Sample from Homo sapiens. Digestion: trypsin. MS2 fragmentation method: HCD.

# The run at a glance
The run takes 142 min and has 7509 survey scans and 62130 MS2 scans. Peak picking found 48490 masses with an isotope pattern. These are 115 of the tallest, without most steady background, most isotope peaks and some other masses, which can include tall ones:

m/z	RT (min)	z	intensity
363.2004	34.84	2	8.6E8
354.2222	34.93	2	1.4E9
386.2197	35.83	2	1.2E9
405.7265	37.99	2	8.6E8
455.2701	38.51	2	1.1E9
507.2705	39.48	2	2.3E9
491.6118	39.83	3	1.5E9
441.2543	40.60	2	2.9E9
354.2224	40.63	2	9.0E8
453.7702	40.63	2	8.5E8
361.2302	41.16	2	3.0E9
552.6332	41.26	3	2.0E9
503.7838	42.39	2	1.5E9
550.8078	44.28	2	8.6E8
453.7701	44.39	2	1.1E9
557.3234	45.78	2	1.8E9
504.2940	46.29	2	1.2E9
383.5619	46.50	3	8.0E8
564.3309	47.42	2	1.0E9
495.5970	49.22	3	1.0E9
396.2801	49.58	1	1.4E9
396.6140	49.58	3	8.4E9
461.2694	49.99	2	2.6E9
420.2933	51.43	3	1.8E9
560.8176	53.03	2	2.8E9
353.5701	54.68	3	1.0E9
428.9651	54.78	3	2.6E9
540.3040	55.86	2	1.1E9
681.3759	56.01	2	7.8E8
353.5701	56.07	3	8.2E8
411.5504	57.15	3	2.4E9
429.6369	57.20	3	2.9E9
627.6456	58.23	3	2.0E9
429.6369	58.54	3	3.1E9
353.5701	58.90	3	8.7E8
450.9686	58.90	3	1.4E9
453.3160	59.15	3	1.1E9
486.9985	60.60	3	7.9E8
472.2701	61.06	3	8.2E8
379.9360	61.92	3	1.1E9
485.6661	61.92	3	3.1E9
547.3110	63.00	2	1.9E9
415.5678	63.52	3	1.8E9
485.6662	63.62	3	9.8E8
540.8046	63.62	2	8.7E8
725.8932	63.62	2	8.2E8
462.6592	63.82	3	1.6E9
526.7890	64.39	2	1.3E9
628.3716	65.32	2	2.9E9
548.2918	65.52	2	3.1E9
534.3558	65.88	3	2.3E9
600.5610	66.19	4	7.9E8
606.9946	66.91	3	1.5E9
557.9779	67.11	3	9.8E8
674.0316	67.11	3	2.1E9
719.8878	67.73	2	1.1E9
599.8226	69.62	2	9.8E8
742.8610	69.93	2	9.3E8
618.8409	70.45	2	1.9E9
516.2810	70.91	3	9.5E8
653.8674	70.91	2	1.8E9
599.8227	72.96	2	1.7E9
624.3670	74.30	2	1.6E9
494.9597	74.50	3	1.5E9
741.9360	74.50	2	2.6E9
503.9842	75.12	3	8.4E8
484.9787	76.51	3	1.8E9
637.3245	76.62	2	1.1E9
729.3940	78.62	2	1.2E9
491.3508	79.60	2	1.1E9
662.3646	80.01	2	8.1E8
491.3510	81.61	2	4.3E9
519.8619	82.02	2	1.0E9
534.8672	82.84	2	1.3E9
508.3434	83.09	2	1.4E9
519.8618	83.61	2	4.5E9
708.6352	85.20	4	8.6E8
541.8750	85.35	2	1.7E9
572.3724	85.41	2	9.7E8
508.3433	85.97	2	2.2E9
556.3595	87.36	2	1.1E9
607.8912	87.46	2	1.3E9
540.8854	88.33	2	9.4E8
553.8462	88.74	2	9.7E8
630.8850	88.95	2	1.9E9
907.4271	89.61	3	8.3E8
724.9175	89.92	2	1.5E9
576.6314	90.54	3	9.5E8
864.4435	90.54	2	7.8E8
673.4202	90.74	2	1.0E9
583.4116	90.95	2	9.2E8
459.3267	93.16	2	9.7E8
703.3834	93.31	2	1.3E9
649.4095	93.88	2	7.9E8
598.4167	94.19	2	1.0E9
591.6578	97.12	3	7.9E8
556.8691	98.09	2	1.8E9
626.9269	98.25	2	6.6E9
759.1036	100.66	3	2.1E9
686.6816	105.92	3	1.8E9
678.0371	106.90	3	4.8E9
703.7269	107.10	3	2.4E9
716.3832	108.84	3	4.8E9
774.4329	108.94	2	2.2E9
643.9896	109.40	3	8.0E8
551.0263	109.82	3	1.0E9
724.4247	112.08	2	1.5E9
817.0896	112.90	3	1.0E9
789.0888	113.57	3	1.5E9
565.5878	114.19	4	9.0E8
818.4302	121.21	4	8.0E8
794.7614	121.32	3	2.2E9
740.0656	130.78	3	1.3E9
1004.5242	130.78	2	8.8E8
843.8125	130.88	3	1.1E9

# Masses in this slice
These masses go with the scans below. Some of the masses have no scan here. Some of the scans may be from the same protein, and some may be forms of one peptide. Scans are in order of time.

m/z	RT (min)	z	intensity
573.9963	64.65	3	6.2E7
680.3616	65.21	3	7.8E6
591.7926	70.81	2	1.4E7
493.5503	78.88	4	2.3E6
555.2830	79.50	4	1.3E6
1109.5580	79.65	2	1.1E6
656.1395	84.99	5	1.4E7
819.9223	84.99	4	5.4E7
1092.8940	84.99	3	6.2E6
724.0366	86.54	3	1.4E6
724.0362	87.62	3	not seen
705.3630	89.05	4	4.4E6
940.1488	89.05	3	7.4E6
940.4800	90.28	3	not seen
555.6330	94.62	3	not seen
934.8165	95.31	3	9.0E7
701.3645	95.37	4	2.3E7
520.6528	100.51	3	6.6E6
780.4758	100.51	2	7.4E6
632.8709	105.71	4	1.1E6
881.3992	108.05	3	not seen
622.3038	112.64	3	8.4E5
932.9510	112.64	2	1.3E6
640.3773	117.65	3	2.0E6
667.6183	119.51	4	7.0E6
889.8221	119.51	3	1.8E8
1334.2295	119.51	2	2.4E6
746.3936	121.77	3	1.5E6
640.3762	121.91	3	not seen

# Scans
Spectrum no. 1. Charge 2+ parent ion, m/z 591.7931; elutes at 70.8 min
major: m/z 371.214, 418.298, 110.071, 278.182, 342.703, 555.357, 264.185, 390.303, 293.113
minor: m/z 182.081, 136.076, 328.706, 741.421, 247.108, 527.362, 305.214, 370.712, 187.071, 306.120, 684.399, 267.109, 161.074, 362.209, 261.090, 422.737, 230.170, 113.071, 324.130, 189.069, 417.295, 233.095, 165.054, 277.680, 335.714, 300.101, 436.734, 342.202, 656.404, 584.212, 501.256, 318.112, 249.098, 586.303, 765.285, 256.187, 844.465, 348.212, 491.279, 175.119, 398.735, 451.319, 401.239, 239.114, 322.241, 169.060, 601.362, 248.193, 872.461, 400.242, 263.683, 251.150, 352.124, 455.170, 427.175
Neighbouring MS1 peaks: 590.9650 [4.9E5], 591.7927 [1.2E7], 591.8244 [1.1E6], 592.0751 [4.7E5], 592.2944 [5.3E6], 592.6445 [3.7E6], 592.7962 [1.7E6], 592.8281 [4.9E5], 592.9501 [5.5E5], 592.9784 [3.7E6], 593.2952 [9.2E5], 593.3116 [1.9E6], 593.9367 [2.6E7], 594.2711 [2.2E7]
Candidate sequences: {"[TMTpro]-LHEGMEY": "fairly high, 95%"}
Ion assignments: 110.071 H immonium; 136.076 Y immonium; 161.074 int. GM-CO; 169.060 int. EG-H2O; 182.081 y1; 187.071 int. EG; 189.069 int. GM; 233.095 int. ME-CO; 239.114 int. HE-CO; 249.098 int. HE-H2O; 261.090 int. ME; 267.109 int. HE; 293.113 y2-H2O; 300.101 int. EGM-H2O; 305.214 tag ion; 306.120 int. HEG-H2O; 318.112 int. EGM; 324.130 int. HEG; 362.209 b4-H2O^2; 371.214 b4^2; 390.303 a1; 418.298 b1; 436.734 b5^2; 455.170 int. HEGM; 501.256 b6^2; 527.362 a2; 555.357 b2; 656.404 a3; 684.399 b3; 741.421 b4; 765.285 y6; 844.465 a5; 872.461 b5

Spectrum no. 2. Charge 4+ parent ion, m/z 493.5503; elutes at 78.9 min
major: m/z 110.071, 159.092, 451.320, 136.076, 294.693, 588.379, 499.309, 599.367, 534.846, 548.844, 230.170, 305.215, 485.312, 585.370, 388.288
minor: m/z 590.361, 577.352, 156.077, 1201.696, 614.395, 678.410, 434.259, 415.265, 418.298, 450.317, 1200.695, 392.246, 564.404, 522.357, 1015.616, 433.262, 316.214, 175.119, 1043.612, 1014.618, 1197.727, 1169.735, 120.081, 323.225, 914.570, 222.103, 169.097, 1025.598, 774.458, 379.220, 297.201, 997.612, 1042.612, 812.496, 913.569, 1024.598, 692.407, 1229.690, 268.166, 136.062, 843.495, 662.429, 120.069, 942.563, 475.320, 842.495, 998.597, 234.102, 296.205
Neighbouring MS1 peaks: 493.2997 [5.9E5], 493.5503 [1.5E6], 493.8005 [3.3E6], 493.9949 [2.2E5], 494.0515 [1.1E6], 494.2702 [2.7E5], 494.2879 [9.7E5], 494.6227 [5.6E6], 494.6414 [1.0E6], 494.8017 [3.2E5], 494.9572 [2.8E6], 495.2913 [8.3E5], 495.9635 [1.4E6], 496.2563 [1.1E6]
Candidate sequences: {"[TMTpro]-IGRPTPAVTWHK[TMTpro]": "high, 99%"}
Ion assignments: 110.071 H immonium; 159.092 W immonium; 169.097 int. PA; 268.166 int. PAV; 294.693 y2^2; 305.215 tag ion; 316.214 b3^2; 379.220 y3-NH3^2; 415.265 b5^2; 418.298 b1; 451.320 y1; 475.320 b2; 499.309 b7^2; 548.844 b8^2; 588.379 y2; 590.361 b9-H2O^2; 599.367 b9^2; 614.395 b3-NH3; 692.407 b10^2; 774.458 y3; 812.496 b5-NH3; 997.612 b7; 1169.735 a9; 1197.727 b9

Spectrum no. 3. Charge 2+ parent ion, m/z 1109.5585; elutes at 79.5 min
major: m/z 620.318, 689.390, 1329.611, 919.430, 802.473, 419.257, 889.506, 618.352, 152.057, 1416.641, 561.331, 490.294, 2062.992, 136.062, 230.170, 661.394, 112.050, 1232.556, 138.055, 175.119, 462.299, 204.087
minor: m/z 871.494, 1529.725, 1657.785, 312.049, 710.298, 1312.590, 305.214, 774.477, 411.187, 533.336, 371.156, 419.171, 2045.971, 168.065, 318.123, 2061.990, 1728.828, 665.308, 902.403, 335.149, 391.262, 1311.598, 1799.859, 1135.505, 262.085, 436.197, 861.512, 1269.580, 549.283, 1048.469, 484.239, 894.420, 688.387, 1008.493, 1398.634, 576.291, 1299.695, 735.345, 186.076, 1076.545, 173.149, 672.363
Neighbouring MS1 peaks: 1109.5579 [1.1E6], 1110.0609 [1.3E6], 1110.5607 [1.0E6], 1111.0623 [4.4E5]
Candidate sequences: {"[TMTpro]-NAAGAISPPSEPSDAITC[Carbamidomethyl]R": "high, 99%"}
Ion assignments: 175.119 y1; 262.085 int. TC[Carbamidomethyl]; 305.214 tag ion; 318.123 y2-NH3; 335.149 y2; 371.156 int. PSDA; 391.262 a1; 411.187 int. PPSE; 419.171 y3-NH3; 419.257 b1; 436.197 y3; 462.299 a2; 484.239 int. PSDAI; 490.294 b2; 533.336 a3; 549.283 y4; 561.331 b3; 618.352 b4; 620.318 y5; 661.394 a5; 665.308 y12^2; 672.363 b5-NH3; 689.390 b5; 735.345 y6; 774.477 a6; 802.473 b6; 861.512 a7; 871.494 b7-H2O; 889.506 b7; 902.403 y8-NH3; 919.430 y8; 1048.469 y9; 1135.505 y10; 1232.556 y11; 1299.695 b11; 1311.598 y12-H2O; 1312.590 y12-NH3; 1329.611 y12; 1398.634 y13-H2O; 1416.641 y13; 1529.725 y14; 1657.785 y16; 1728.828 y17; 1799.859 y18

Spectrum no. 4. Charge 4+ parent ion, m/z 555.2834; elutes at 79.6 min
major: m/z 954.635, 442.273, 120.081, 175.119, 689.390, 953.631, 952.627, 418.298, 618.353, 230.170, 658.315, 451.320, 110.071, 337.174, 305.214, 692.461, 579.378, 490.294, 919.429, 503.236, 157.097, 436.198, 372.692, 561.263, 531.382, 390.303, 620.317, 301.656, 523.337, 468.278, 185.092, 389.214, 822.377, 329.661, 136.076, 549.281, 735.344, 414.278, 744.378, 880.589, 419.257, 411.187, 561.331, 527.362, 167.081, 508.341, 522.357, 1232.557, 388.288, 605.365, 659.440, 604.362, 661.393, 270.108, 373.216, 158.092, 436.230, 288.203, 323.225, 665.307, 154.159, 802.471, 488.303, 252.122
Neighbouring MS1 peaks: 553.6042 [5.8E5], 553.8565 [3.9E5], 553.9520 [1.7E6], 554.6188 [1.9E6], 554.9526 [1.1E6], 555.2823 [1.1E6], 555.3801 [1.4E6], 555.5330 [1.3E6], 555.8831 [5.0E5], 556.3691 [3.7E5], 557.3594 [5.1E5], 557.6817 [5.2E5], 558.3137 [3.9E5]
Same neutral mass as scan 3, in a different charge state and at about the same time. Recurring here: that scan's y1, y3, y4, y5, y6, y8, y11 and y12^2.
Candidate sequences: {"[TMTpro]-NAAGAISPPSEPSDAITC[Carbamidomethyl]R": "high, 99%"}
Ion assignments: 158.092 y1-NH3; 175.119 y1; 301.656 y5-H2O^2; 305.214 tag ion; 411.187 int. PPSE; 419.257 b1; 436.198 y3; 490.294 b2; 549.281 y4; 561.331 b3; 618.353 b4; 620.317 y5; 661.393 a5; 665.307 y12^2; 689.390 b5; 735.344 y6; 802.471 b6; 822.377 y7; 919.429 y8; 1232.557 y11

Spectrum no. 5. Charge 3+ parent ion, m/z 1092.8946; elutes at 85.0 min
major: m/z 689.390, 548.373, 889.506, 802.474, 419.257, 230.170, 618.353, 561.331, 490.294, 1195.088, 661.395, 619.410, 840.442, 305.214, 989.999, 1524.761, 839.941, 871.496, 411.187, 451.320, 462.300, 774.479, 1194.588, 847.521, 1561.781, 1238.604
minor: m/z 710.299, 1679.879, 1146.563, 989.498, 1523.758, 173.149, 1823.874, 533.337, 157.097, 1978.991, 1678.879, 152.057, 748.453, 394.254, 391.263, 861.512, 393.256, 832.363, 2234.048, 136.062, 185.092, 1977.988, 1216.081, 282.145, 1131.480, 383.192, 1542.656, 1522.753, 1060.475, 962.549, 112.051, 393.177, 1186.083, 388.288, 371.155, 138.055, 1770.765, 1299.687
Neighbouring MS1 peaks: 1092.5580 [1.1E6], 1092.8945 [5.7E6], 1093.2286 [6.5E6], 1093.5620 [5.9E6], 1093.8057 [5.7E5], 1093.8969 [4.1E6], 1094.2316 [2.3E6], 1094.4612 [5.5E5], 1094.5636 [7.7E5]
Against scan 4, this peptide measures about 1058.56 Da heavier. Shared peaks include scan 4's b1, b2, b3, b4, b5 and b6. Shifted by that mass, divided by the ion's charge: scan 4's y5 to 1678.879 (y12 here), y8 to 1977.988 (y15 here), y12^2 to 1194.588 (y19^2 here).
Candidate sequences: {"[TMTpro]-NAAGAISPPSEPSDAITC[Carbamidomethyl]RDDVEAPK[TMTpro]": "high, 99%"}
Ion assignments: 157.097 int. SP-CO; 185.092 int. SP; 282.145 int. SPP; 305.214 tag ion; 371.155 int. PSDA; 391.263 a1; 411.187 int. PPSE; 419.257 b1; 451.320 y1; 462.300 a2; 490.294 b2; 533.337 a3; 548.373 y2; 561.331 b3; 618.353 b4; 619.410 y3; 661.395 a5; 689.390 b5; 748.453 y4; 774.479 a6; 802.474 b6; 839.941 y12^2; 840.442 y12^2 iso1; 847.521 y5; 861.512 a7; 871.496 b7-H2O; 889.506 b7; 962.549 y6; 989.498 y15^2; 989.999 y15^2 iso1; 1186.083 y19-NH3^2; 1194.588 y19^2; 1195.088 y19^2 iso1; 1299.687 b11; 1678.879 y12; 1679.879 y12 iso1; 1977.988 y15; 1978.991 y15 iso1

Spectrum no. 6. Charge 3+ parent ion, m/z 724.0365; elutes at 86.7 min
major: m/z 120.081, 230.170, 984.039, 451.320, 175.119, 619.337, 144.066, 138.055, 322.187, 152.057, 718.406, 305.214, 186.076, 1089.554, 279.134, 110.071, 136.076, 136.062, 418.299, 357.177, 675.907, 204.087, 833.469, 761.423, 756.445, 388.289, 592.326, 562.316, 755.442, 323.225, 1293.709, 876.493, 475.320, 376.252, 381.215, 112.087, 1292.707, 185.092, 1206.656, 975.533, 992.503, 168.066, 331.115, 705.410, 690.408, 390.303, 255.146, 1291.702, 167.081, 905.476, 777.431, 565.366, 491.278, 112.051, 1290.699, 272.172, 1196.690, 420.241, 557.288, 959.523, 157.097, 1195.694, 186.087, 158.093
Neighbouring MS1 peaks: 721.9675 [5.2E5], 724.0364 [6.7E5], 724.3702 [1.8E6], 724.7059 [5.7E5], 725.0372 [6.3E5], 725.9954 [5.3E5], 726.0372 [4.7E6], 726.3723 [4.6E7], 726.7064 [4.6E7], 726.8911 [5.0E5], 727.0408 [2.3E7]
Candidate sequences: {"[TMTpro]-N[Deamidated]AAGVFSEPSESTGAITAR": "high, 99%"}
Ion assignments: 112.087 R-NH3 immonium; 120.081 F immonium; 158.093 y1-NH3; 175.119 y1; 305.214 tag ion; 420.241 b1; 491.278 b2; 562.316 b3; 619.337 b4; 690.408 a5; 718.406 b5; 905.476 y9; 992.503 y10; 1089.554 y11

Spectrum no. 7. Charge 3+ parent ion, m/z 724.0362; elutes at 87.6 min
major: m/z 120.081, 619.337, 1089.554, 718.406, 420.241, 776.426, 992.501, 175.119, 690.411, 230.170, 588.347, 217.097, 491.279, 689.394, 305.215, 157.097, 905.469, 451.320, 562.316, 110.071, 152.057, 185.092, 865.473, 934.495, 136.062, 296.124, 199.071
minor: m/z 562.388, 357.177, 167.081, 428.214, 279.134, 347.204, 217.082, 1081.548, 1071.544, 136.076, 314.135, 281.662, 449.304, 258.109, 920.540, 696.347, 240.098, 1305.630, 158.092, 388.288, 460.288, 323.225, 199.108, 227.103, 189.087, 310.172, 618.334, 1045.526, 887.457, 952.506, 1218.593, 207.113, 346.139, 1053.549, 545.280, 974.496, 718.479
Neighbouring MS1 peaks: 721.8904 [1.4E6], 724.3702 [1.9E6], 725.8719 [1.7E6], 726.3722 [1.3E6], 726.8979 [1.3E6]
Same precursor as scan 6. Recurring here: that scan's b2, b3, b4, b5, y1, y9, y10 and y11.
Candidate sequences: {"[TMTpro]-N[Deamidated]AAGVFSEPSESTGAITAR": "high, 99%"}
Ion assignments: 120.081 F immonium; 157.097 int. GV; 158.092 y1-NH3; 167.081 int. PS-H2O; 175.119 y1; 185.092 int. PS; 189.087 int. ST; 199.071 int. SE-H2O; 199.108 int. EP-CO; 217.082 int. SE; 227.103 int. EP; 296.124 int. SEP-H2O; 305.215 tag ion; 314.135 int. SEP; 347.204 y3; 420.241 b1; 460.288 y4; 491.279 b2; 545.280 y11^2; 562.316 b3; 588.347 y6; 619.337 b4; 689.394 y7; 690.411 a5; 718.406 b5; 776.426 y8; 865.473 b6; 887.457 y9-H2O; 905.469 y9; 934.495 b7-H2O; 952.506 b7; 974.496 y10-H2O; 992.501 y10; 1053.549 a8; 1071.544 y11-H2O; 1081.548 b8; 1089.554 y11; 1218.593 y12; 1305.630 y13

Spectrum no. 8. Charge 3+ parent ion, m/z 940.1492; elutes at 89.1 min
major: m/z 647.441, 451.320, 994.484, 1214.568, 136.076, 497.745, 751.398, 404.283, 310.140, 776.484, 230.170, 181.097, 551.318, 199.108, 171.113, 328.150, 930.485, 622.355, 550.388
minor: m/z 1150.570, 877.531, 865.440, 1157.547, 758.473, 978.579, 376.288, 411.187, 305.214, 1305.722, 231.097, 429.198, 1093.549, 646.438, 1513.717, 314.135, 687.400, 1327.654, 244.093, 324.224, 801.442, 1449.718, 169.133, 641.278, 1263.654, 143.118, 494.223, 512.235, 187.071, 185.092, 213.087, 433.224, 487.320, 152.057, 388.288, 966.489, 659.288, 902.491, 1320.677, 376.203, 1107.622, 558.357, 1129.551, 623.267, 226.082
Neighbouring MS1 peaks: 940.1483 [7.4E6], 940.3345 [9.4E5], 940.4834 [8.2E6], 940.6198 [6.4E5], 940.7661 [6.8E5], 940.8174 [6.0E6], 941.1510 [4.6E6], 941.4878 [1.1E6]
Candidate sequences: {"[TMTpro]-VM[Oxidation]AENEYGIGEPTETTEPVK[TMTpro]": "high, 99%"}
Ion assignments: 136.076 Y immonium; 143.118 int. GI-CO; 171.113 int. GI; 181.097 int. PT-H2O; 187.071 int. GE; 199.108 int. PT; 213.087 int. TE-H2O; 226.082 int. EN-H2O; 231.097 int. TE; 244.093 int. EN; 305.214 tag ion; 310.140 int. EPT-H2O; 324.224 y3^2; 328.150 int. EPT; 376.288 a1; 404.283 b1; 429.198 int. PTET; 451.320 y1; 487.320 b2-CH4SO; 550.388 y2; 551.318 b2; 558.357 b3-CH4SO; 622.355 b3; 647.441 y3; 659.288 int. PTETTE; 687.400 b4-CH4SO; 751.398 b4; 758.473 y4-H2O; 776.484 y4; 801.442 b5-CH4SO; 865.440 b5; 877.531 y5; 930.485 b6-CH4SO; 966.489 a6; 978.579 y6; 994.484 b6; 1093.549 b7-CH4SO; 1107.622 y7; 1129.551 a7; 1150.570 b8-CH4SO; 1157.547 b7; 1214.568 b8; 1263.654 b9-CH4SO; 1305.722 y9; 1320.677 b10-CH4SO; 1327.654 b9; 1449.718 b11-CH4SO; 1513.717 b11

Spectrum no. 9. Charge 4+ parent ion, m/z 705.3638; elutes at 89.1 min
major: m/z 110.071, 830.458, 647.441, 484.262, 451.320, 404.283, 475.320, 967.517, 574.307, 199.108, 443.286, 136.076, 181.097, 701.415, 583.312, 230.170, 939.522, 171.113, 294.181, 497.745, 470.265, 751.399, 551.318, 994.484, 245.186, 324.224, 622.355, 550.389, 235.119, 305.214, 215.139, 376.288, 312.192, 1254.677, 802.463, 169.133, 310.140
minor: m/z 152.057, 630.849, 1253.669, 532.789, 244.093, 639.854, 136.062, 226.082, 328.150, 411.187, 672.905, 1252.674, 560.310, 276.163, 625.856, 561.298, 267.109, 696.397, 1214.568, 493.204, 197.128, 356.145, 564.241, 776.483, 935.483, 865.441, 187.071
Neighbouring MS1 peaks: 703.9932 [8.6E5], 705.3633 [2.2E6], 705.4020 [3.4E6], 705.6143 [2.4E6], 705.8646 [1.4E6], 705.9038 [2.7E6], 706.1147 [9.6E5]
The same neutral mass as scan 8, in a different charge state and at about the same time. Recurring here: that scan's b5, b6, b8, y1, y2, y3, y3^2 and y4.
Candidate sequences: {"[TMTpro]-VM[Oxidation]AENEYGIGEPTETTEPVK[TMTpro]": "high, 99%"}
Ion assignments: 136.076 Y immonium; 305.214 tag ion; 310.140 int. EPT-H2O; 324.224 y3^2; 328.150 int. EPT; 376.288 a1; 404.283 b1; 451.320 y1; 550.389 y2; 551.318 b2; 622.355 b3; 647.441 y3; 751.399 b4; 776.483 y4; 865.441 b5; 994.484 b6; 1214.568 b8

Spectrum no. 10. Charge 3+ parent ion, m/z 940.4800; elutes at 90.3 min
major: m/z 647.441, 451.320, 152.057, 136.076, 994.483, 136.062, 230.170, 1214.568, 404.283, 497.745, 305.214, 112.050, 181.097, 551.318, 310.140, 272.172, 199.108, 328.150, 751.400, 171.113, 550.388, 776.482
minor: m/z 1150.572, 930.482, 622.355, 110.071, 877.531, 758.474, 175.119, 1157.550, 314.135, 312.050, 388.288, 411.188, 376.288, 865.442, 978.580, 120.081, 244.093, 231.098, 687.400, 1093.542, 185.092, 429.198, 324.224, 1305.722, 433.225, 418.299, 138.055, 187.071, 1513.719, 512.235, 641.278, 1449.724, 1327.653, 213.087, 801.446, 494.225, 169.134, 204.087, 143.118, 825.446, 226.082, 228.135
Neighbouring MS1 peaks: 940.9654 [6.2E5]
Candidate sequences: {"[TMTpro]-VM[Oxidation]AENEYGIGEPTETTEPVK[TMTpro] selected as M+1": "high, 99%"}
Ion assignments: 136.076 Y immonium; 143.118 int. GI-CO; 171.113 int. GI; 181.097 int. PT-H2O; 187.071 int. GE; 199.108 int. PT; 213.087 int. TE-H2O; 226.082 int. EN-H2O; 228.135 int. GIG; 231.098 int. TE; 244.093 int. EN; 305.214 tag ion; 310.140 int. EPT-H2O; 324.224 y3^2; 328.150 int. EPT; 376.288 a1; 404.283 b1; 429.198 int. PTET; 451.320 y1; 550.388 y2; 551.318 b2; 622.355 b3; 647.441 y3; 687.400 b4-CH4SO; 751.400 b4; 758.474 y4-H2O; 776.482 y4; 801.446 b5-CH4SO; 865.442 b5; 877.531 y5; 930.482 b6-CH4SO; 978.580 y6; 994.483 b6; 1093.542 b7-CH4SO; 1150.572 b8-CH4SO; 1157.550 b7; 1214.568 b8; 1305.722 y9; 1327.653 b9; 1449.724 b11-CH4SO; 1513.719 b11

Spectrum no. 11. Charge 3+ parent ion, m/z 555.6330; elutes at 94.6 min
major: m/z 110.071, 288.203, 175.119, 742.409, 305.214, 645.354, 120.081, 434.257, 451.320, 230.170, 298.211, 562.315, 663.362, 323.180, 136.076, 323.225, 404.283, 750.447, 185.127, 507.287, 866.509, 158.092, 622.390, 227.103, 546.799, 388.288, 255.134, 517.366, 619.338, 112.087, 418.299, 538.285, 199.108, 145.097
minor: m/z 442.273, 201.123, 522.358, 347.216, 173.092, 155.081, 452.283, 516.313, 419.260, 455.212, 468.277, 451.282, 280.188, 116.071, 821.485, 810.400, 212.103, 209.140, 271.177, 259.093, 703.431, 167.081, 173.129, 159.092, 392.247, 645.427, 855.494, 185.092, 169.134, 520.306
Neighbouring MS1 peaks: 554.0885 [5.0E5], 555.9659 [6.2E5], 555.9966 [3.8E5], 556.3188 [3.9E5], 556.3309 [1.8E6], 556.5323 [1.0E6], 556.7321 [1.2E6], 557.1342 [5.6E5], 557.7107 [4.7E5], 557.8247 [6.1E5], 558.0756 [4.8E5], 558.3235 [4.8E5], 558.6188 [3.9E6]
Candidate sequences: {"[TMTpro]-EQTM[Oxidation]LPELDLR": "high, 99%"}
Ion assignments: 112.087 R-NH3 immonium; 158.092 y1-NH3; 175.119 y1; 271.177 y2-NH3; 288.203 y2; 305.214 tag ion; 323.180 y5^2; 434.257 b1; 455.212 int. PELD; 516.313 y4; 562.315 b2; 645.354 y5; 663.362 b3; 742.409 y6; 810.400 b4; 855.494 y7

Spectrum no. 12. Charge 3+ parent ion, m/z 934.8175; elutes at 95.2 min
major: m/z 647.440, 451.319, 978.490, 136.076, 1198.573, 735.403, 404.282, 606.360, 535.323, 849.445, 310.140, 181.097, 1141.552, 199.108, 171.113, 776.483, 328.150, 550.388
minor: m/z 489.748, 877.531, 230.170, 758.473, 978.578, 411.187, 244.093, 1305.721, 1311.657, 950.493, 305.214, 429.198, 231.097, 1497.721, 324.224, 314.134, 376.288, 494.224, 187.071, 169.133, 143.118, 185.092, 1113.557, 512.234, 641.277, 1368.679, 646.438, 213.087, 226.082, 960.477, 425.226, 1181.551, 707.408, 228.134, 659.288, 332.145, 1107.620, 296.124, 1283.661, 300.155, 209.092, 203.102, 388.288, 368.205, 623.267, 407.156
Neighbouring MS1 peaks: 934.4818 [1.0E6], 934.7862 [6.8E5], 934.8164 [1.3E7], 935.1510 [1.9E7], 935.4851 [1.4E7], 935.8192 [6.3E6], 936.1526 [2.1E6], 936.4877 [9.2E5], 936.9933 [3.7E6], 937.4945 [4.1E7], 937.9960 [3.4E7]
Compared with scan 8, this peptide measures about 16.00 Da lighter. Recurring here: scan 8's y2, y3, y3^2, y4, y5, y6, y7 and y9. Shifted by that mass: that scan's b2 to 535.323, b3 to 606.360, b4 to 735.403, b5 to 849.445, b6 to 978.490.
Candidate sequences: {"[TMTpro]-VMAENEYGIGEPTETTEPVK[TMTpro]": "high, 99%"}
Ion assignments: 136.076 Y immonium; 143.118 int. GI-CO; 171.113 int. GI; 181.097 int. PT-H2O; 185.092 int. TT-H2O; 187.071 int. GE; 199.108 int. PT; 203.102 int. TT; 213.087 int. TE-H2O; 226.082 int. EN-H2O; 228.134 int. GIG; 231.097 int. TE; 244.093 int. EN; 300.155 int. IGE; 305.214 tag ion; 310.140 int. EPT-H2O; 314.134 int. TET-H2O; 324.224 y3^2; 328.150 int. EPT; 332.145 int. TET; 376.288 a1; 404.282 b1; 407.156 int. NEY; 429.198 int. PTET; 451.319 y1; 535.323 b2; 550.388 y2; 606.360 b3; 647.440 y3; 659.288 int. PTETTE; 707.408 a4; 735.403 b4; 758.473 y4-H2O; 776.483 y4; 849.445 b5; 877.531 y5; 950.493 a6; 960.477 b6-H2O; 978.490 b6; 978.578 y6; 1107.620 y7; 1113.557 a7; 1141.552 b7; 1181.551 b8-NH3; 1198.573 b8; 1283.661 a9; 1305.721 y9; 1311.657 b9; 1368.679 b10; 1497.721 b11

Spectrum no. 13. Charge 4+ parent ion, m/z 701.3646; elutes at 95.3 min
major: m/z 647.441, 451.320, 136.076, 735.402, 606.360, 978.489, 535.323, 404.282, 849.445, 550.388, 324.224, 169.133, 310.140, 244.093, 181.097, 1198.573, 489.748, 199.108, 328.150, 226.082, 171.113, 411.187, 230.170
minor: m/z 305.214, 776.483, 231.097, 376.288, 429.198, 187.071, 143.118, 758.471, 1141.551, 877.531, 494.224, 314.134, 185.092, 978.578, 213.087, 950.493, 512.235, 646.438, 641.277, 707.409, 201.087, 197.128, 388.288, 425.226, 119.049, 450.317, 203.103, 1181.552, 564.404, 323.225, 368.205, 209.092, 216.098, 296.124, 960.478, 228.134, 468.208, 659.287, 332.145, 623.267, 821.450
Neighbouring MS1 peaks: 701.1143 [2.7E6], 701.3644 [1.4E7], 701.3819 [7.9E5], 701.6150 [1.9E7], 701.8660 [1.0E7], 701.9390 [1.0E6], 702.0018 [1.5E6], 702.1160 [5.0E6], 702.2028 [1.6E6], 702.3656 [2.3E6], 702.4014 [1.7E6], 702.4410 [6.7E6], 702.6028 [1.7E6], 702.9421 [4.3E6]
The same neutral mass as scan 12, at another charge and at about the same time. The peaks in common include scan 12's b8, y1, y2, y3, y3^2, y4, y5 and y6.
Candidate sequences: {"[TMTpro]-VMAENEYGIGEPTETTEPVK[TMTpro]": "high, 99%"}
Ion assignments: 136.076 Y immonium; 143.118 int. GI-CO; 169.133 int. PV-CO; 171.113 int. GI; 181.097 int. PT-H2O; 185.092 int. TT-H2O; 187.071 int. GE; 197.128 int. PV; 199.108 int. PT; 201.087 int. AE; 203.103 int. TT; 213.087 int. TE-H2O; 216.098 int. EN-CO; 226.082 int. EN-H2O; 228.134 int. GIG; 231.097 int. TE; 244.093 int. EN; 305.214 tag ion; 310.140 int. EPT-H2O; 314.134 int. TET-H2O; 324.224 y3^2; 328.150 int. EPT; 332.145 int. TET; 376.288 a1; 404.282 b1; 429.198 int. PTET; 451.320 y1; 535.323 b2; 550.388 y2; 606.360 b3; 647.441 y3; 659.287 int. PTETTE; 707.409 a4; 735.402 b4; 758.471 y4-H2O; 776.483 y4; 821.450 a5; 849.445 b5; 877.531 y5; 950.493 a6; 960.478 b6-H2O; 978.489 b6; 978.578 y6; 1141.551 b7; 1181.552 b8-NH3; 1198.573 b8

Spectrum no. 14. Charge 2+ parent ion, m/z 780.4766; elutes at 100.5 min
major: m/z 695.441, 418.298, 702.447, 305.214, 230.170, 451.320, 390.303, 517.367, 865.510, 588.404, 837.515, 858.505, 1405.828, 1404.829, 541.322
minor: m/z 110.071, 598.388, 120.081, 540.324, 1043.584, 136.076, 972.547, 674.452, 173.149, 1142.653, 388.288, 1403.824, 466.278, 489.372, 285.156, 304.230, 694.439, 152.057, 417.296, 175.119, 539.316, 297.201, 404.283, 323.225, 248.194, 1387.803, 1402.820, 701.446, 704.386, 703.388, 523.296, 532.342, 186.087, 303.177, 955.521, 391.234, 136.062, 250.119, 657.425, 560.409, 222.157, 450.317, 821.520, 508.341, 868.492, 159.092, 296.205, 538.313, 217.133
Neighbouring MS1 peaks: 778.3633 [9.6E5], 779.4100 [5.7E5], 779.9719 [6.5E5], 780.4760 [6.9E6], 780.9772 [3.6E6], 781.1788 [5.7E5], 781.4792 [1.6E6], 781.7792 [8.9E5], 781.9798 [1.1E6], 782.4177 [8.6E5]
Candidate sequences: {"[TMTpro]-IVANYPFK[TMTpro]": "high, 99%"}
Ion assignments: 120.081 F immonium; 136.076 Y immonium; 186.087 int. AN; 285.156 int. VAN; 305.214 tag ion; 390.303 a1; 418.298 b1; 451.320 y1; 489.372 a2; 517.367 b2; 560.409 a3; 588.404 b3; 598.388 y2; 674.452 a4; 695.441 y3; 702.447 b4; 837.515 a5; 858.505 y4; 865.510 b5; 955.521 y5-NH3; 972.547 y5; 1043.584 y6; 1142.653 y7

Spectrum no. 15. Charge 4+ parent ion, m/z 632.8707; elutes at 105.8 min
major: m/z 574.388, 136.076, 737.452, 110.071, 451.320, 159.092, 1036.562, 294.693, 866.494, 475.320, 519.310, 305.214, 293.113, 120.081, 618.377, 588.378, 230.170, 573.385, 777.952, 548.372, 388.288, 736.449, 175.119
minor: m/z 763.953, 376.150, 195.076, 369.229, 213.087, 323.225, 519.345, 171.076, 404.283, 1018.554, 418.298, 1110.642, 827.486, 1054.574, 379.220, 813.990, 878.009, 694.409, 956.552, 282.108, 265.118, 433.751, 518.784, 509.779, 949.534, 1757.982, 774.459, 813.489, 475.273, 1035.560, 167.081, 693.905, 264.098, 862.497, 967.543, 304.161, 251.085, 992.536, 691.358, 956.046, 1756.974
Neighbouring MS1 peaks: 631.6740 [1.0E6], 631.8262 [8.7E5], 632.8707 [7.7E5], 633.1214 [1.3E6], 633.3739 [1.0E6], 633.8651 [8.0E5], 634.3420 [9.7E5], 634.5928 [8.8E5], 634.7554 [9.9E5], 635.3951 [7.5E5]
Against scan 2, this peptide measures about 557.28 Da heavier. Recurring here: scan 2's y1, y2, y2^2 and y3. Moved by the same mass, divided by the ion's charge: scan 2's b5^2 to 693.905 (b10^2 here), b7^2 to 777.952 (b12^2 here), b8^2 to 827.486 (b13^2 here), b9^2 to 878.009 (b14^2 here).
Candidate sequences: {"[TMTpro]-VDVPFIGRPTPAVTWHK[TMTpro]": "high, 99%"}
Ion assignments: 110.071 H immonium; 120.081 F immonium; 159.092 W immonium; 294.693 y2^2; 305.214 tag ion; 379.220 y3-NH3^2; 404.283 b1; 451.320 y1; 519.310 b2; 588.378 y2; 618.377 b3; 693.905 b10^2; 694.409 b10^2 iso1; 774.459 y3; 777.952 b12^2; 827.486 b13^2; 862.497 b5; 878.009 b14^2; 956.046 y14^2; 956.552 y14^2 iso1; 1054.574 y16-NH3^2

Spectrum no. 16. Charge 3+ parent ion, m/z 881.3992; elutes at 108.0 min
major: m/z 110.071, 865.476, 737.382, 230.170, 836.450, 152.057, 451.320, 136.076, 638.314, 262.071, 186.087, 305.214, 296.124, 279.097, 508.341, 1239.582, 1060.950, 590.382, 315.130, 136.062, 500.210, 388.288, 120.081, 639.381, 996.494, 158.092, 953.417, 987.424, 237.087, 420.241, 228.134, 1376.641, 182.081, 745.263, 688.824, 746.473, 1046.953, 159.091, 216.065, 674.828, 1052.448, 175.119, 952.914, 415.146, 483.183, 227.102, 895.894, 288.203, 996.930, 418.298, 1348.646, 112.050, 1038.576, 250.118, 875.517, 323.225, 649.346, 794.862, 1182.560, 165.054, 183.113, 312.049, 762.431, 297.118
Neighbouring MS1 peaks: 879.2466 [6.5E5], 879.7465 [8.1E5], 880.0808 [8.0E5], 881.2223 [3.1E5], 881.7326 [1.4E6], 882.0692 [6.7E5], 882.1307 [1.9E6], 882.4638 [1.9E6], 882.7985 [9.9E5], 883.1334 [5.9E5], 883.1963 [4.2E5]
Candidate sequences: {"[TMTpro]-DSMVVC[Carbamidomethyl]WGHPDSDGGSEIINY": "high, 99%"}
Ion assignments: 110.071 H immonium; 136.076 Y immonium; 159.091 W immonium; 182.081 y1; 279.097 y2-NH3; 296.124 y2; 305.214 tag ion; 415.146 int. PDSD; 420.241 b1; 638.314 b3; 688.824 b9^2; 737.382 b4; 794.862 b11^2; 836.450 b5; 895.894 b13^2; 952.914 b15^2; 953.417 b15^2 iso1; 987.424 b16-H2O^2; 1060.950 b17^2; 1182.560 b7; 1239.582 b8; 1348.646 a9; 1376.641 b9

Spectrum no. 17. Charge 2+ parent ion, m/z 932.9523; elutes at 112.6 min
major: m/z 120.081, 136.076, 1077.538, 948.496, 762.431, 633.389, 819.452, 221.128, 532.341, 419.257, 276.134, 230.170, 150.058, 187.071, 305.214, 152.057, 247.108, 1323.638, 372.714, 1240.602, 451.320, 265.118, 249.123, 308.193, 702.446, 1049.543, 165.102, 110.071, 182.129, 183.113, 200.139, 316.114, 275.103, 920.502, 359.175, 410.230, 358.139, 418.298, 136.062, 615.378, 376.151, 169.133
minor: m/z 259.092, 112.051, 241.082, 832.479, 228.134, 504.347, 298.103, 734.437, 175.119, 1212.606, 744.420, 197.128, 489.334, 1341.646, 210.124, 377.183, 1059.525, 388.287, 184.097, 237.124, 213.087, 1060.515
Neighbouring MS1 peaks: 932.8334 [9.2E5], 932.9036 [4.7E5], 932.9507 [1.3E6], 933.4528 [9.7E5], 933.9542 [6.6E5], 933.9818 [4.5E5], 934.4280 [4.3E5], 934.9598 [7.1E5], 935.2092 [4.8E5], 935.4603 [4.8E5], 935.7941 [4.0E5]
Candidate sequences: {"[TMTpro]-NLTEGEEYTFQVM": "high, 99%"}
Ion assignments: 120.081 F immonium; 136.076 Y immonium; 150.058 y1; 187.071 int. EG; 200.139 int. QV-CO; 228.134 int. QV; 237.124 int. YT-CO; 241.082 int. EE-H2O; 247.108 int. YT-H2O; 249.123 y2; 259.092 int. EE; 265.118 int. YT; 276.134 int. FQ; 298.103 int. EGE-H2O; 305.214 tag ion; 316.114 int. EGE; 359.175 y3-H2O; 377.183 y3; 419.257 b1; 504.347 a2; 532.341 b2; 615.378 b3-H2O; 633.389 b3; 734.437 a4; 744.420 b4-H2O; 762.431 b4; 819.452 b5; 920.502 a6; 948.496 b6; 1049.543 a7; 1059.525 b7-H2O; 1060.515 b7-NH3; 1077.538 b7; 1212.606 a8; 1240.602 b8; 1323.638 b9-H2O; 1341.646 b9

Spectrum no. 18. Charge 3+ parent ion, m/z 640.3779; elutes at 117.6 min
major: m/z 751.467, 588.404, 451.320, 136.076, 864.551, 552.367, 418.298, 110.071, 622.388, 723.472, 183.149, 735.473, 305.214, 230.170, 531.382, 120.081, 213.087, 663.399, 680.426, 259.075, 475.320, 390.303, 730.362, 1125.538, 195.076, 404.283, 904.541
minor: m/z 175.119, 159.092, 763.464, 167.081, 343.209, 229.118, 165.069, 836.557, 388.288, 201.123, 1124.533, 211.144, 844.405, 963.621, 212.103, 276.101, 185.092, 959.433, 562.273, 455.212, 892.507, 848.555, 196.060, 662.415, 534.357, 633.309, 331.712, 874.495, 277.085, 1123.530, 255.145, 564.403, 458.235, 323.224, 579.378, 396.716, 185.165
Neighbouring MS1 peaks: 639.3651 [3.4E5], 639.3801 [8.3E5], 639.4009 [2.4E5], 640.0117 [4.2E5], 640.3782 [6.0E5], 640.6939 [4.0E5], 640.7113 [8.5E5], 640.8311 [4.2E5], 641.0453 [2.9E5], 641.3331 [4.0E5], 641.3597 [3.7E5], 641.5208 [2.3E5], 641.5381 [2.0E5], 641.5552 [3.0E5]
Candidate sequences: {"[TMTpro]-ILGYIVEM[Oxidation]QTK[TMTpro]": "high, 99%"}
Ion assignments: 136.076 Y immonium; 201.123 int. VE-CO; 229.118 int. VE; 259.075 int. EM[Oxidation]-H2O; 276.101 int. M[Oxidation]Q; 277.085 int. EM[Oxidation]; 305.214 tag ion; 331.712 y3-H2O^2; 390.303 a1; 418.298 b1; 451.320 y1; 531.382 b2; 534.357 y2-H2O; 552.367 y2; 588.404 b3; 662.415 y3-H2O; 663.399 y3-NH3; 680.426 y3; 723.472 a4; 751.467 b4; 763.464 y4-CH4SO; 836.557 a5; 864.551 b5; 892.507 y5-CH4SO; 963.621 b6

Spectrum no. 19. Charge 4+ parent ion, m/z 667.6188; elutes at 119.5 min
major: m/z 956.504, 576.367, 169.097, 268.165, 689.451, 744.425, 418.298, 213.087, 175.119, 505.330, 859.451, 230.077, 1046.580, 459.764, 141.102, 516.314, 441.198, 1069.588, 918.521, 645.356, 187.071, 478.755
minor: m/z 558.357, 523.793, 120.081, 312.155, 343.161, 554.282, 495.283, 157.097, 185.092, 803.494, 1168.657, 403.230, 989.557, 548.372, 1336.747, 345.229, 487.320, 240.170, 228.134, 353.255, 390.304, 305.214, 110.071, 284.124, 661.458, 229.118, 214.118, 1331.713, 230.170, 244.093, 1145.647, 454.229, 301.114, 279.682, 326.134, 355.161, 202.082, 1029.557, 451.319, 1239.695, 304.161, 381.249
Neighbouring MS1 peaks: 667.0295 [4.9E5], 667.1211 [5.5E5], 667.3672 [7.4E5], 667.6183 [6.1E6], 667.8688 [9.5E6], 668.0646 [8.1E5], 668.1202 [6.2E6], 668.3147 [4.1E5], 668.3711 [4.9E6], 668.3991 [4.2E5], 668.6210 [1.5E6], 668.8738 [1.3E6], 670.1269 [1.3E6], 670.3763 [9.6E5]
Candidate sequences: {"[TMTpro]-ISAINDAGVGEPAVIPDVEIVER": "high, 99%"}
Ion assignments: 141.102 int. PA-CO; 157.097 int. GV; 169.097 int. PA; 175.119 y1; 185.092 int. PD-CO; 187.071 int. DA; 202.082 int. ND-CO; 213.087 int. PD; 214.118 int. GVG; 228.134 int. IN; 229.118 int. VE; 230.077 int. ND; 244.093 int. DAG; 268.165 int. PAV; 284.124 int. GEP; 301.114 int. NDA; 304.161 y2; 305.214 tag ion; 312.155 int. PDV; 343.161 int. IND; 355.161 int. GEPA; 381.249 int. PAVI; 390.304 a1; 403.230 y3; 418.298 b1; 441.198 int. PDVE; 478.755 y8^2; 487.320 b2-H2O; 505.330 b2; 516.314 y4; 548.372 a3; 554.282 int. PDVEI; 558.357 b3-H2O; 576.367 b3; 645.356 y5; 661.458 a4; 689.451 b4; 744.425 y6; 803.494 b5; 859.451 y7; 918.521 b6; 956.504 y8; 989.557 b7; 1029.557 b8-NH3; 1046.580 b8; 1069.588 y9; 1145.647 b9; 1168.657 y10; 1239.695 y11; 1331.713 b11; 1336.747 y12

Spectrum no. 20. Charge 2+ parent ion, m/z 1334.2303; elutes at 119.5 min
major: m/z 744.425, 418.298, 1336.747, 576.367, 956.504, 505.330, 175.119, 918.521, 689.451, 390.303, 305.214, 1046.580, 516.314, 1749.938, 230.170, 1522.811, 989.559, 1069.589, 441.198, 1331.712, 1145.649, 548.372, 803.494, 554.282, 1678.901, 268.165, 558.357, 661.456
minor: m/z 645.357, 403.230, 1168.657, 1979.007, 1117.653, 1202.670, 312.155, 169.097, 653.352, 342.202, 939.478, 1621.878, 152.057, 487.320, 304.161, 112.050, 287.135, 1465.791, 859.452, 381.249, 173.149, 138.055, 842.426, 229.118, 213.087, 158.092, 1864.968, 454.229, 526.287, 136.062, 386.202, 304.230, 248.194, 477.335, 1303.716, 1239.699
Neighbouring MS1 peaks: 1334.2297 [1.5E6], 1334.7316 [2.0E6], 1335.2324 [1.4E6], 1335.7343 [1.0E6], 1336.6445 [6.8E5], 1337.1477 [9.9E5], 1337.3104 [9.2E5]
The same neutral mass as scan 19, in a different charge state and at about the same time. The peaks in common include scan 19's y5, y6, y7, y8, y9, y10, y11 and y12.
Candidate sequences: {"[TMTpro]-ISAINDAGVGEPAVIPDVEIVER": "high, 99%"}
Ion assignments: 158.092 y1-NH3; 169.097 int. PA; 175.119 y1; 213.087 int. PD; 229.118 int. VE; 268.165 int. PAV; 287.135 y2-NH3; 304.161 y2; 305.214 tag ion; 312.155 int. PDV; 342.202 int. VEI; 381.249 int. PAVI; 386.202 y3-NH3; 390.303 a1; 403.230 y3; 418.298 b1; 441.198 int. PDVE; 477.335 a2; 487.320 b2-H2O; 505.330 b2; 516.314 y4; 548.372 a3; 554.282 int. PDVEI; 558.357 b3-H2O; 576.367 b3; 645.357 y5; 653.352 int. PDVEIV; 661.456 a4; 689.451 b4; 744.425 y6; 803.494 b5; 842.426 y7-NH3; 859.452 y7; 918.521 b6; 939.478 y8-NH3; 956.504 y8; 989.559 b7; 1046.580 b8; 1069.589 y9; 1117.653 a9; 1145.649 b9; 1168.657 y10; 1202.670 b10; 1239.699 y11; 1303.716 a11; 1331.712 b11; 1336.747 y12; 1465.791 y13; 1522.811 y14; 1621.878 y15; 1678.901 y16; 1749.938 y17; 1864.968 y18; 1979.007 y19

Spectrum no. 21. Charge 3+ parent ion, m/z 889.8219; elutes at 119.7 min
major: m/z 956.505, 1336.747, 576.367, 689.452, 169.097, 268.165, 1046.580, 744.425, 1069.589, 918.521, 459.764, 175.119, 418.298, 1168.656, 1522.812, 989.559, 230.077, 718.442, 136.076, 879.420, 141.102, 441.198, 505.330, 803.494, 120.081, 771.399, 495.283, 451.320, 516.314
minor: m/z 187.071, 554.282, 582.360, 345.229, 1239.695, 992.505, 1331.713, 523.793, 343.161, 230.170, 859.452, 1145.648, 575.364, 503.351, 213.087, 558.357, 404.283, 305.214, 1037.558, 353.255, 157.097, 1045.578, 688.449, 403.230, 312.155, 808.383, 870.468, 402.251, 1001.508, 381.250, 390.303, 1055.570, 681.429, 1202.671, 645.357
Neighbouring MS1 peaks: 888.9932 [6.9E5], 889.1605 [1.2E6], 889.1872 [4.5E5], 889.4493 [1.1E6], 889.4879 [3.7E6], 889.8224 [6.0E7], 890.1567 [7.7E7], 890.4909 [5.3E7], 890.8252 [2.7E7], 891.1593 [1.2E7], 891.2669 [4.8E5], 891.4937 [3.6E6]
The same neutral mass as scan 20, in a different charge state and at about the same time. Recurring here: scan 20's y6, y7, y8, y9, y10, y11, y12 and y14.
Candidate sequences: {"[TMTpro]-ISAINDAGVGEPAVIPDVEIVER": "high, 99%"}
Ion assignments: 141.102 int. PA-CO; 157.097 int. GV; 169.097 int. PA; 175.119 y1; 187.071 int. DA; 213.087 int. PD; 230.077 int. ND; 268.165 int. PAV; 305.214 tag ion; 312.155 int. PDV; 343.161 int. IND; 381.250 int. PAVI; 390.303 a1; 403.230 y3; 418.298 b1; 441.198 int. PDVE; 505.330 b2; 516.314 y4; 554.282 int. PDVEI; 558.357 b3-H2O; 576.367 b3; 645.357 y5; 689.452 b4; 744.425 y6; 803.494 b5; 859.452 y7; 918.521 b6; 956.505 y8; 989.559 b7; 1046.580 b8; 1069.589 y9; 1145.648 b9; 1168.656 y10; 1202.671 b10; 1239.695 y11; 1331.713 b11; 1336.747 y12; 1522.812 y14

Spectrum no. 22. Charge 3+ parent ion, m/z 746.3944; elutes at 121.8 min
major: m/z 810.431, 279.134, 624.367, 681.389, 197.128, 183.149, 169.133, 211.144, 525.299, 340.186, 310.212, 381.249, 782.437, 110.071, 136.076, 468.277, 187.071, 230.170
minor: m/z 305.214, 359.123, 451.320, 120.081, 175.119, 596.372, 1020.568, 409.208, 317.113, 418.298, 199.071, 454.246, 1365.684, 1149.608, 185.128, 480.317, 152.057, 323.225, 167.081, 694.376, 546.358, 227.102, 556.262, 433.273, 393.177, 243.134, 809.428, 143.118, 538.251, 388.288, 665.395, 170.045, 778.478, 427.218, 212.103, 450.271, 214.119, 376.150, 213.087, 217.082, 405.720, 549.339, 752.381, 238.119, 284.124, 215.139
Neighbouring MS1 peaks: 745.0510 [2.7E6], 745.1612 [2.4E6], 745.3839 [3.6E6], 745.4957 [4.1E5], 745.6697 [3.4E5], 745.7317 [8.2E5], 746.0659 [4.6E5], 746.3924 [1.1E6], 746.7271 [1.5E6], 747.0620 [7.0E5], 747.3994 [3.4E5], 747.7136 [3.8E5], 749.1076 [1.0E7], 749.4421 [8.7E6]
Candidate sequences: {"[TMTpro]-YGVGEPLESEPVLAVNPY": "high, 99%"}
Ion assignments: 136.076 Y immonium; 169.133 int. PV-CO; 183.149 int. PL-CO; 185.128 int. LA; 187.071 int. GE; 197.128 int. PV; 199.071 int. ES-H2O; 211.144 int. PL; 212.103 int. NP; 214.119 int. VN; 215.139 int. LE-CO; 217.082 int. ES; 227.102 int. EP; 243.134 int. LE; 279.134 y2; 284.124 int. GEP; 305.214 tag ion; 310.212 int. PVL; 340.186 int. EPL; 376.150 y3-NH3; 381.249 int. PVLA; 393.177 y3; 427.218 int. PLES; 468.277 b1; 480.317 int. PVLAV; 525.299 b2; 556.262 int. PLESE; 596.372 a3; 624.367 b3; 681.389 b4; 782.437 a5; 810.431 b5; 1020.568 b7; 1149.608 b8; 1365.684 b10

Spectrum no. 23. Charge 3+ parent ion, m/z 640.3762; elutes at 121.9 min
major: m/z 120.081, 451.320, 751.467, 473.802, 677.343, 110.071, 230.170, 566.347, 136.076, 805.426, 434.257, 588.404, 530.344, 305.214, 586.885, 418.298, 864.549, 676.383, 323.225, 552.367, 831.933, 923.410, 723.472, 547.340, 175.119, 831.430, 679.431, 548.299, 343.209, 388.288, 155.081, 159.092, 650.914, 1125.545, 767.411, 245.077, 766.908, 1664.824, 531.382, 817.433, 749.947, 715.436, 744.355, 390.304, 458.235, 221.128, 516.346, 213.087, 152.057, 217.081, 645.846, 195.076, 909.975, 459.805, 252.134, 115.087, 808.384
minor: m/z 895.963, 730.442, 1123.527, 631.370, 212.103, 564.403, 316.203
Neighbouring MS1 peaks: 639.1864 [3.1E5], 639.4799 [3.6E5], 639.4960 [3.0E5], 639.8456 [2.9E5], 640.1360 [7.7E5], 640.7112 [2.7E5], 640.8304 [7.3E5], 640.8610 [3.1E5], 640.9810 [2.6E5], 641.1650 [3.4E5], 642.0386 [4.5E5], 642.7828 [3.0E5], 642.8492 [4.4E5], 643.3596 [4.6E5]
Same precursor as scan 18, but 4 min later. The peaks in common include that scan's b1, b2, b3, b4, b5, y1 and y2.
Candidate sequences: {"[TMTpro]-ILGYIVEM[Oxidation]QTK[TMTpro]": "high, 99%"}
Ion assignments: 136.076 Y immonium; 305.214 tag ion; 390.304 a1; 418.298 b1; 451.320 y1; 531.382 b2; 552.367 y2; 588.404 b3; 723.472 a4; 751.467 b4; 864.549 b5

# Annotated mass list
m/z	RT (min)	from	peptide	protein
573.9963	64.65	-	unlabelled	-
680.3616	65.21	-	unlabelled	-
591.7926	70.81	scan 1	[TMTpro]-LHEGMEY	TTN
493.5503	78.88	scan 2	[TMTpro]-IGRPTPAVTWHK[TMTpro]	TTN
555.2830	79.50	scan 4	[TMTpro]-NAAGAISPPSEPSDAITC[Carbamidomethyl]R	TTN
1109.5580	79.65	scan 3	[TMTpro]-NAAGAISPPSEPSDAITC[Carbamidomethyl]R	TTN
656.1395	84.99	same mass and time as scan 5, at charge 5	[TMTpro]-NAAGAISPPSEPSDAITC[Carbamidomethyl]RDDVEAPK[TMTpro]	TTN
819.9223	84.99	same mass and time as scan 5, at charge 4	[TMTpro]-NAAGAISPPSEPSDAITC[Carbamidomethyl]RDDVEAPK[TMTpro]	TTN
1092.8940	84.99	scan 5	[TMTpro]-NAAGAISPPSEPSDAITC[Carbamidomethyl]RDDVEAPK[TMTpro]	TTN
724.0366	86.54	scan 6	[TMTpro]-N[Deamidated]AAGVFSEPSESTGAITAR	TTN
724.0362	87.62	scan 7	[TMTpro]-N[Deamidated]AAGVFSEPSESTGAITAR	TTN
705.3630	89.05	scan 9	[TMTpro]-VM[Oxidation]AENEYGIGEPTETTEPVK[TMTpro]	TTN
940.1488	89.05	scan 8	[TMTpro]-VM[Oxidation]AENEYGIGEPTETTEPVK[TMTpro]	TTN
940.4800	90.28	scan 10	[TMTpro]-VM[Oxidation]AENEYGIGEPTETTEPVK[TMTpro] selected as M+1	TTN
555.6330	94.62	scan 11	[TMTpro]-EQTM[Oxidation]LPELDLR	TTN
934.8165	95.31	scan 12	[TMTpro]-VMAENEYGIGEPTETTEPVK[TMTpro]	TTN
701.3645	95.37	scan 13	[TMTpro]-VMAENEYGIGEPTETTEPVK[TMTpro]	TTN
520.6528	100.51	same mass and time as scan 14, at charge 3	[TMTpro]-IVANYPFK[TMTpro]	TTN
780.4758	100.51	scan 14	[TMTpro]-IVANYPFK[TMTpro]	TTN
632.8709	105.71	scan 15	[TMTpro]-VDVPFIGRPTPAVTWHK[TMTpro]	TTN
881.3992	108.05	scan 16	[TMTpro]-DSMVVC[Carbamidomethyl]WGHPDSDGGSEIINY	TTN
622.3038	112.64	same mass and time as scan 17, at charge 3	[TMTpro]-NLTEGEEYTFQVM	TTN
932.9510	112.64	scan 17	[TMTpro]-NLTEGEEYTFQVM	TTN
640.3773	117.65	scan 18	[TMTpro]-ILGYIVEM[Oxidation]QTK[TMTpro]	TTN
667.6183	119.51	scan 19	[TMTpro]-ISAINDAGVGEPAVIPDVEIVER	TTN
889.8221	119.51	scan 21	[TMTpro]-ISAINDAGVGEPAVIPDVEIVER	TTN
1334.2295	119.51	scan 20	[TMTpro]-ISAINDAGVGEPAVIPDVEIVER	TTN
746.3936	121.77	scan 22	[TMTpro]-YGVGEPLESEPVLAVNPY	TTN
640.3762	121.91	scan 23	[TMTpro]-ILGYIVEM[Oxidation]QTK[TMTpro]	TTN

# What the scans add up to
- Scans 1, 2, 3, 4, 5, 6, 7, 8, 9, 10, 11, 12, 13, 14, 15, 16, 17, 18, 19, 20, 21, 22 and 23: 14 peptides of Titin (TTN, Q8WZ42). These scans cover residues 21067-21073, 21675-21697, 21868-21887, 21953-21965, 21985-21995, 22177-22184, 22362-22387, 22562-22579, 22596-22616, 23007-23017, 23094-23110 and 23444-23462 of its 34350 residues.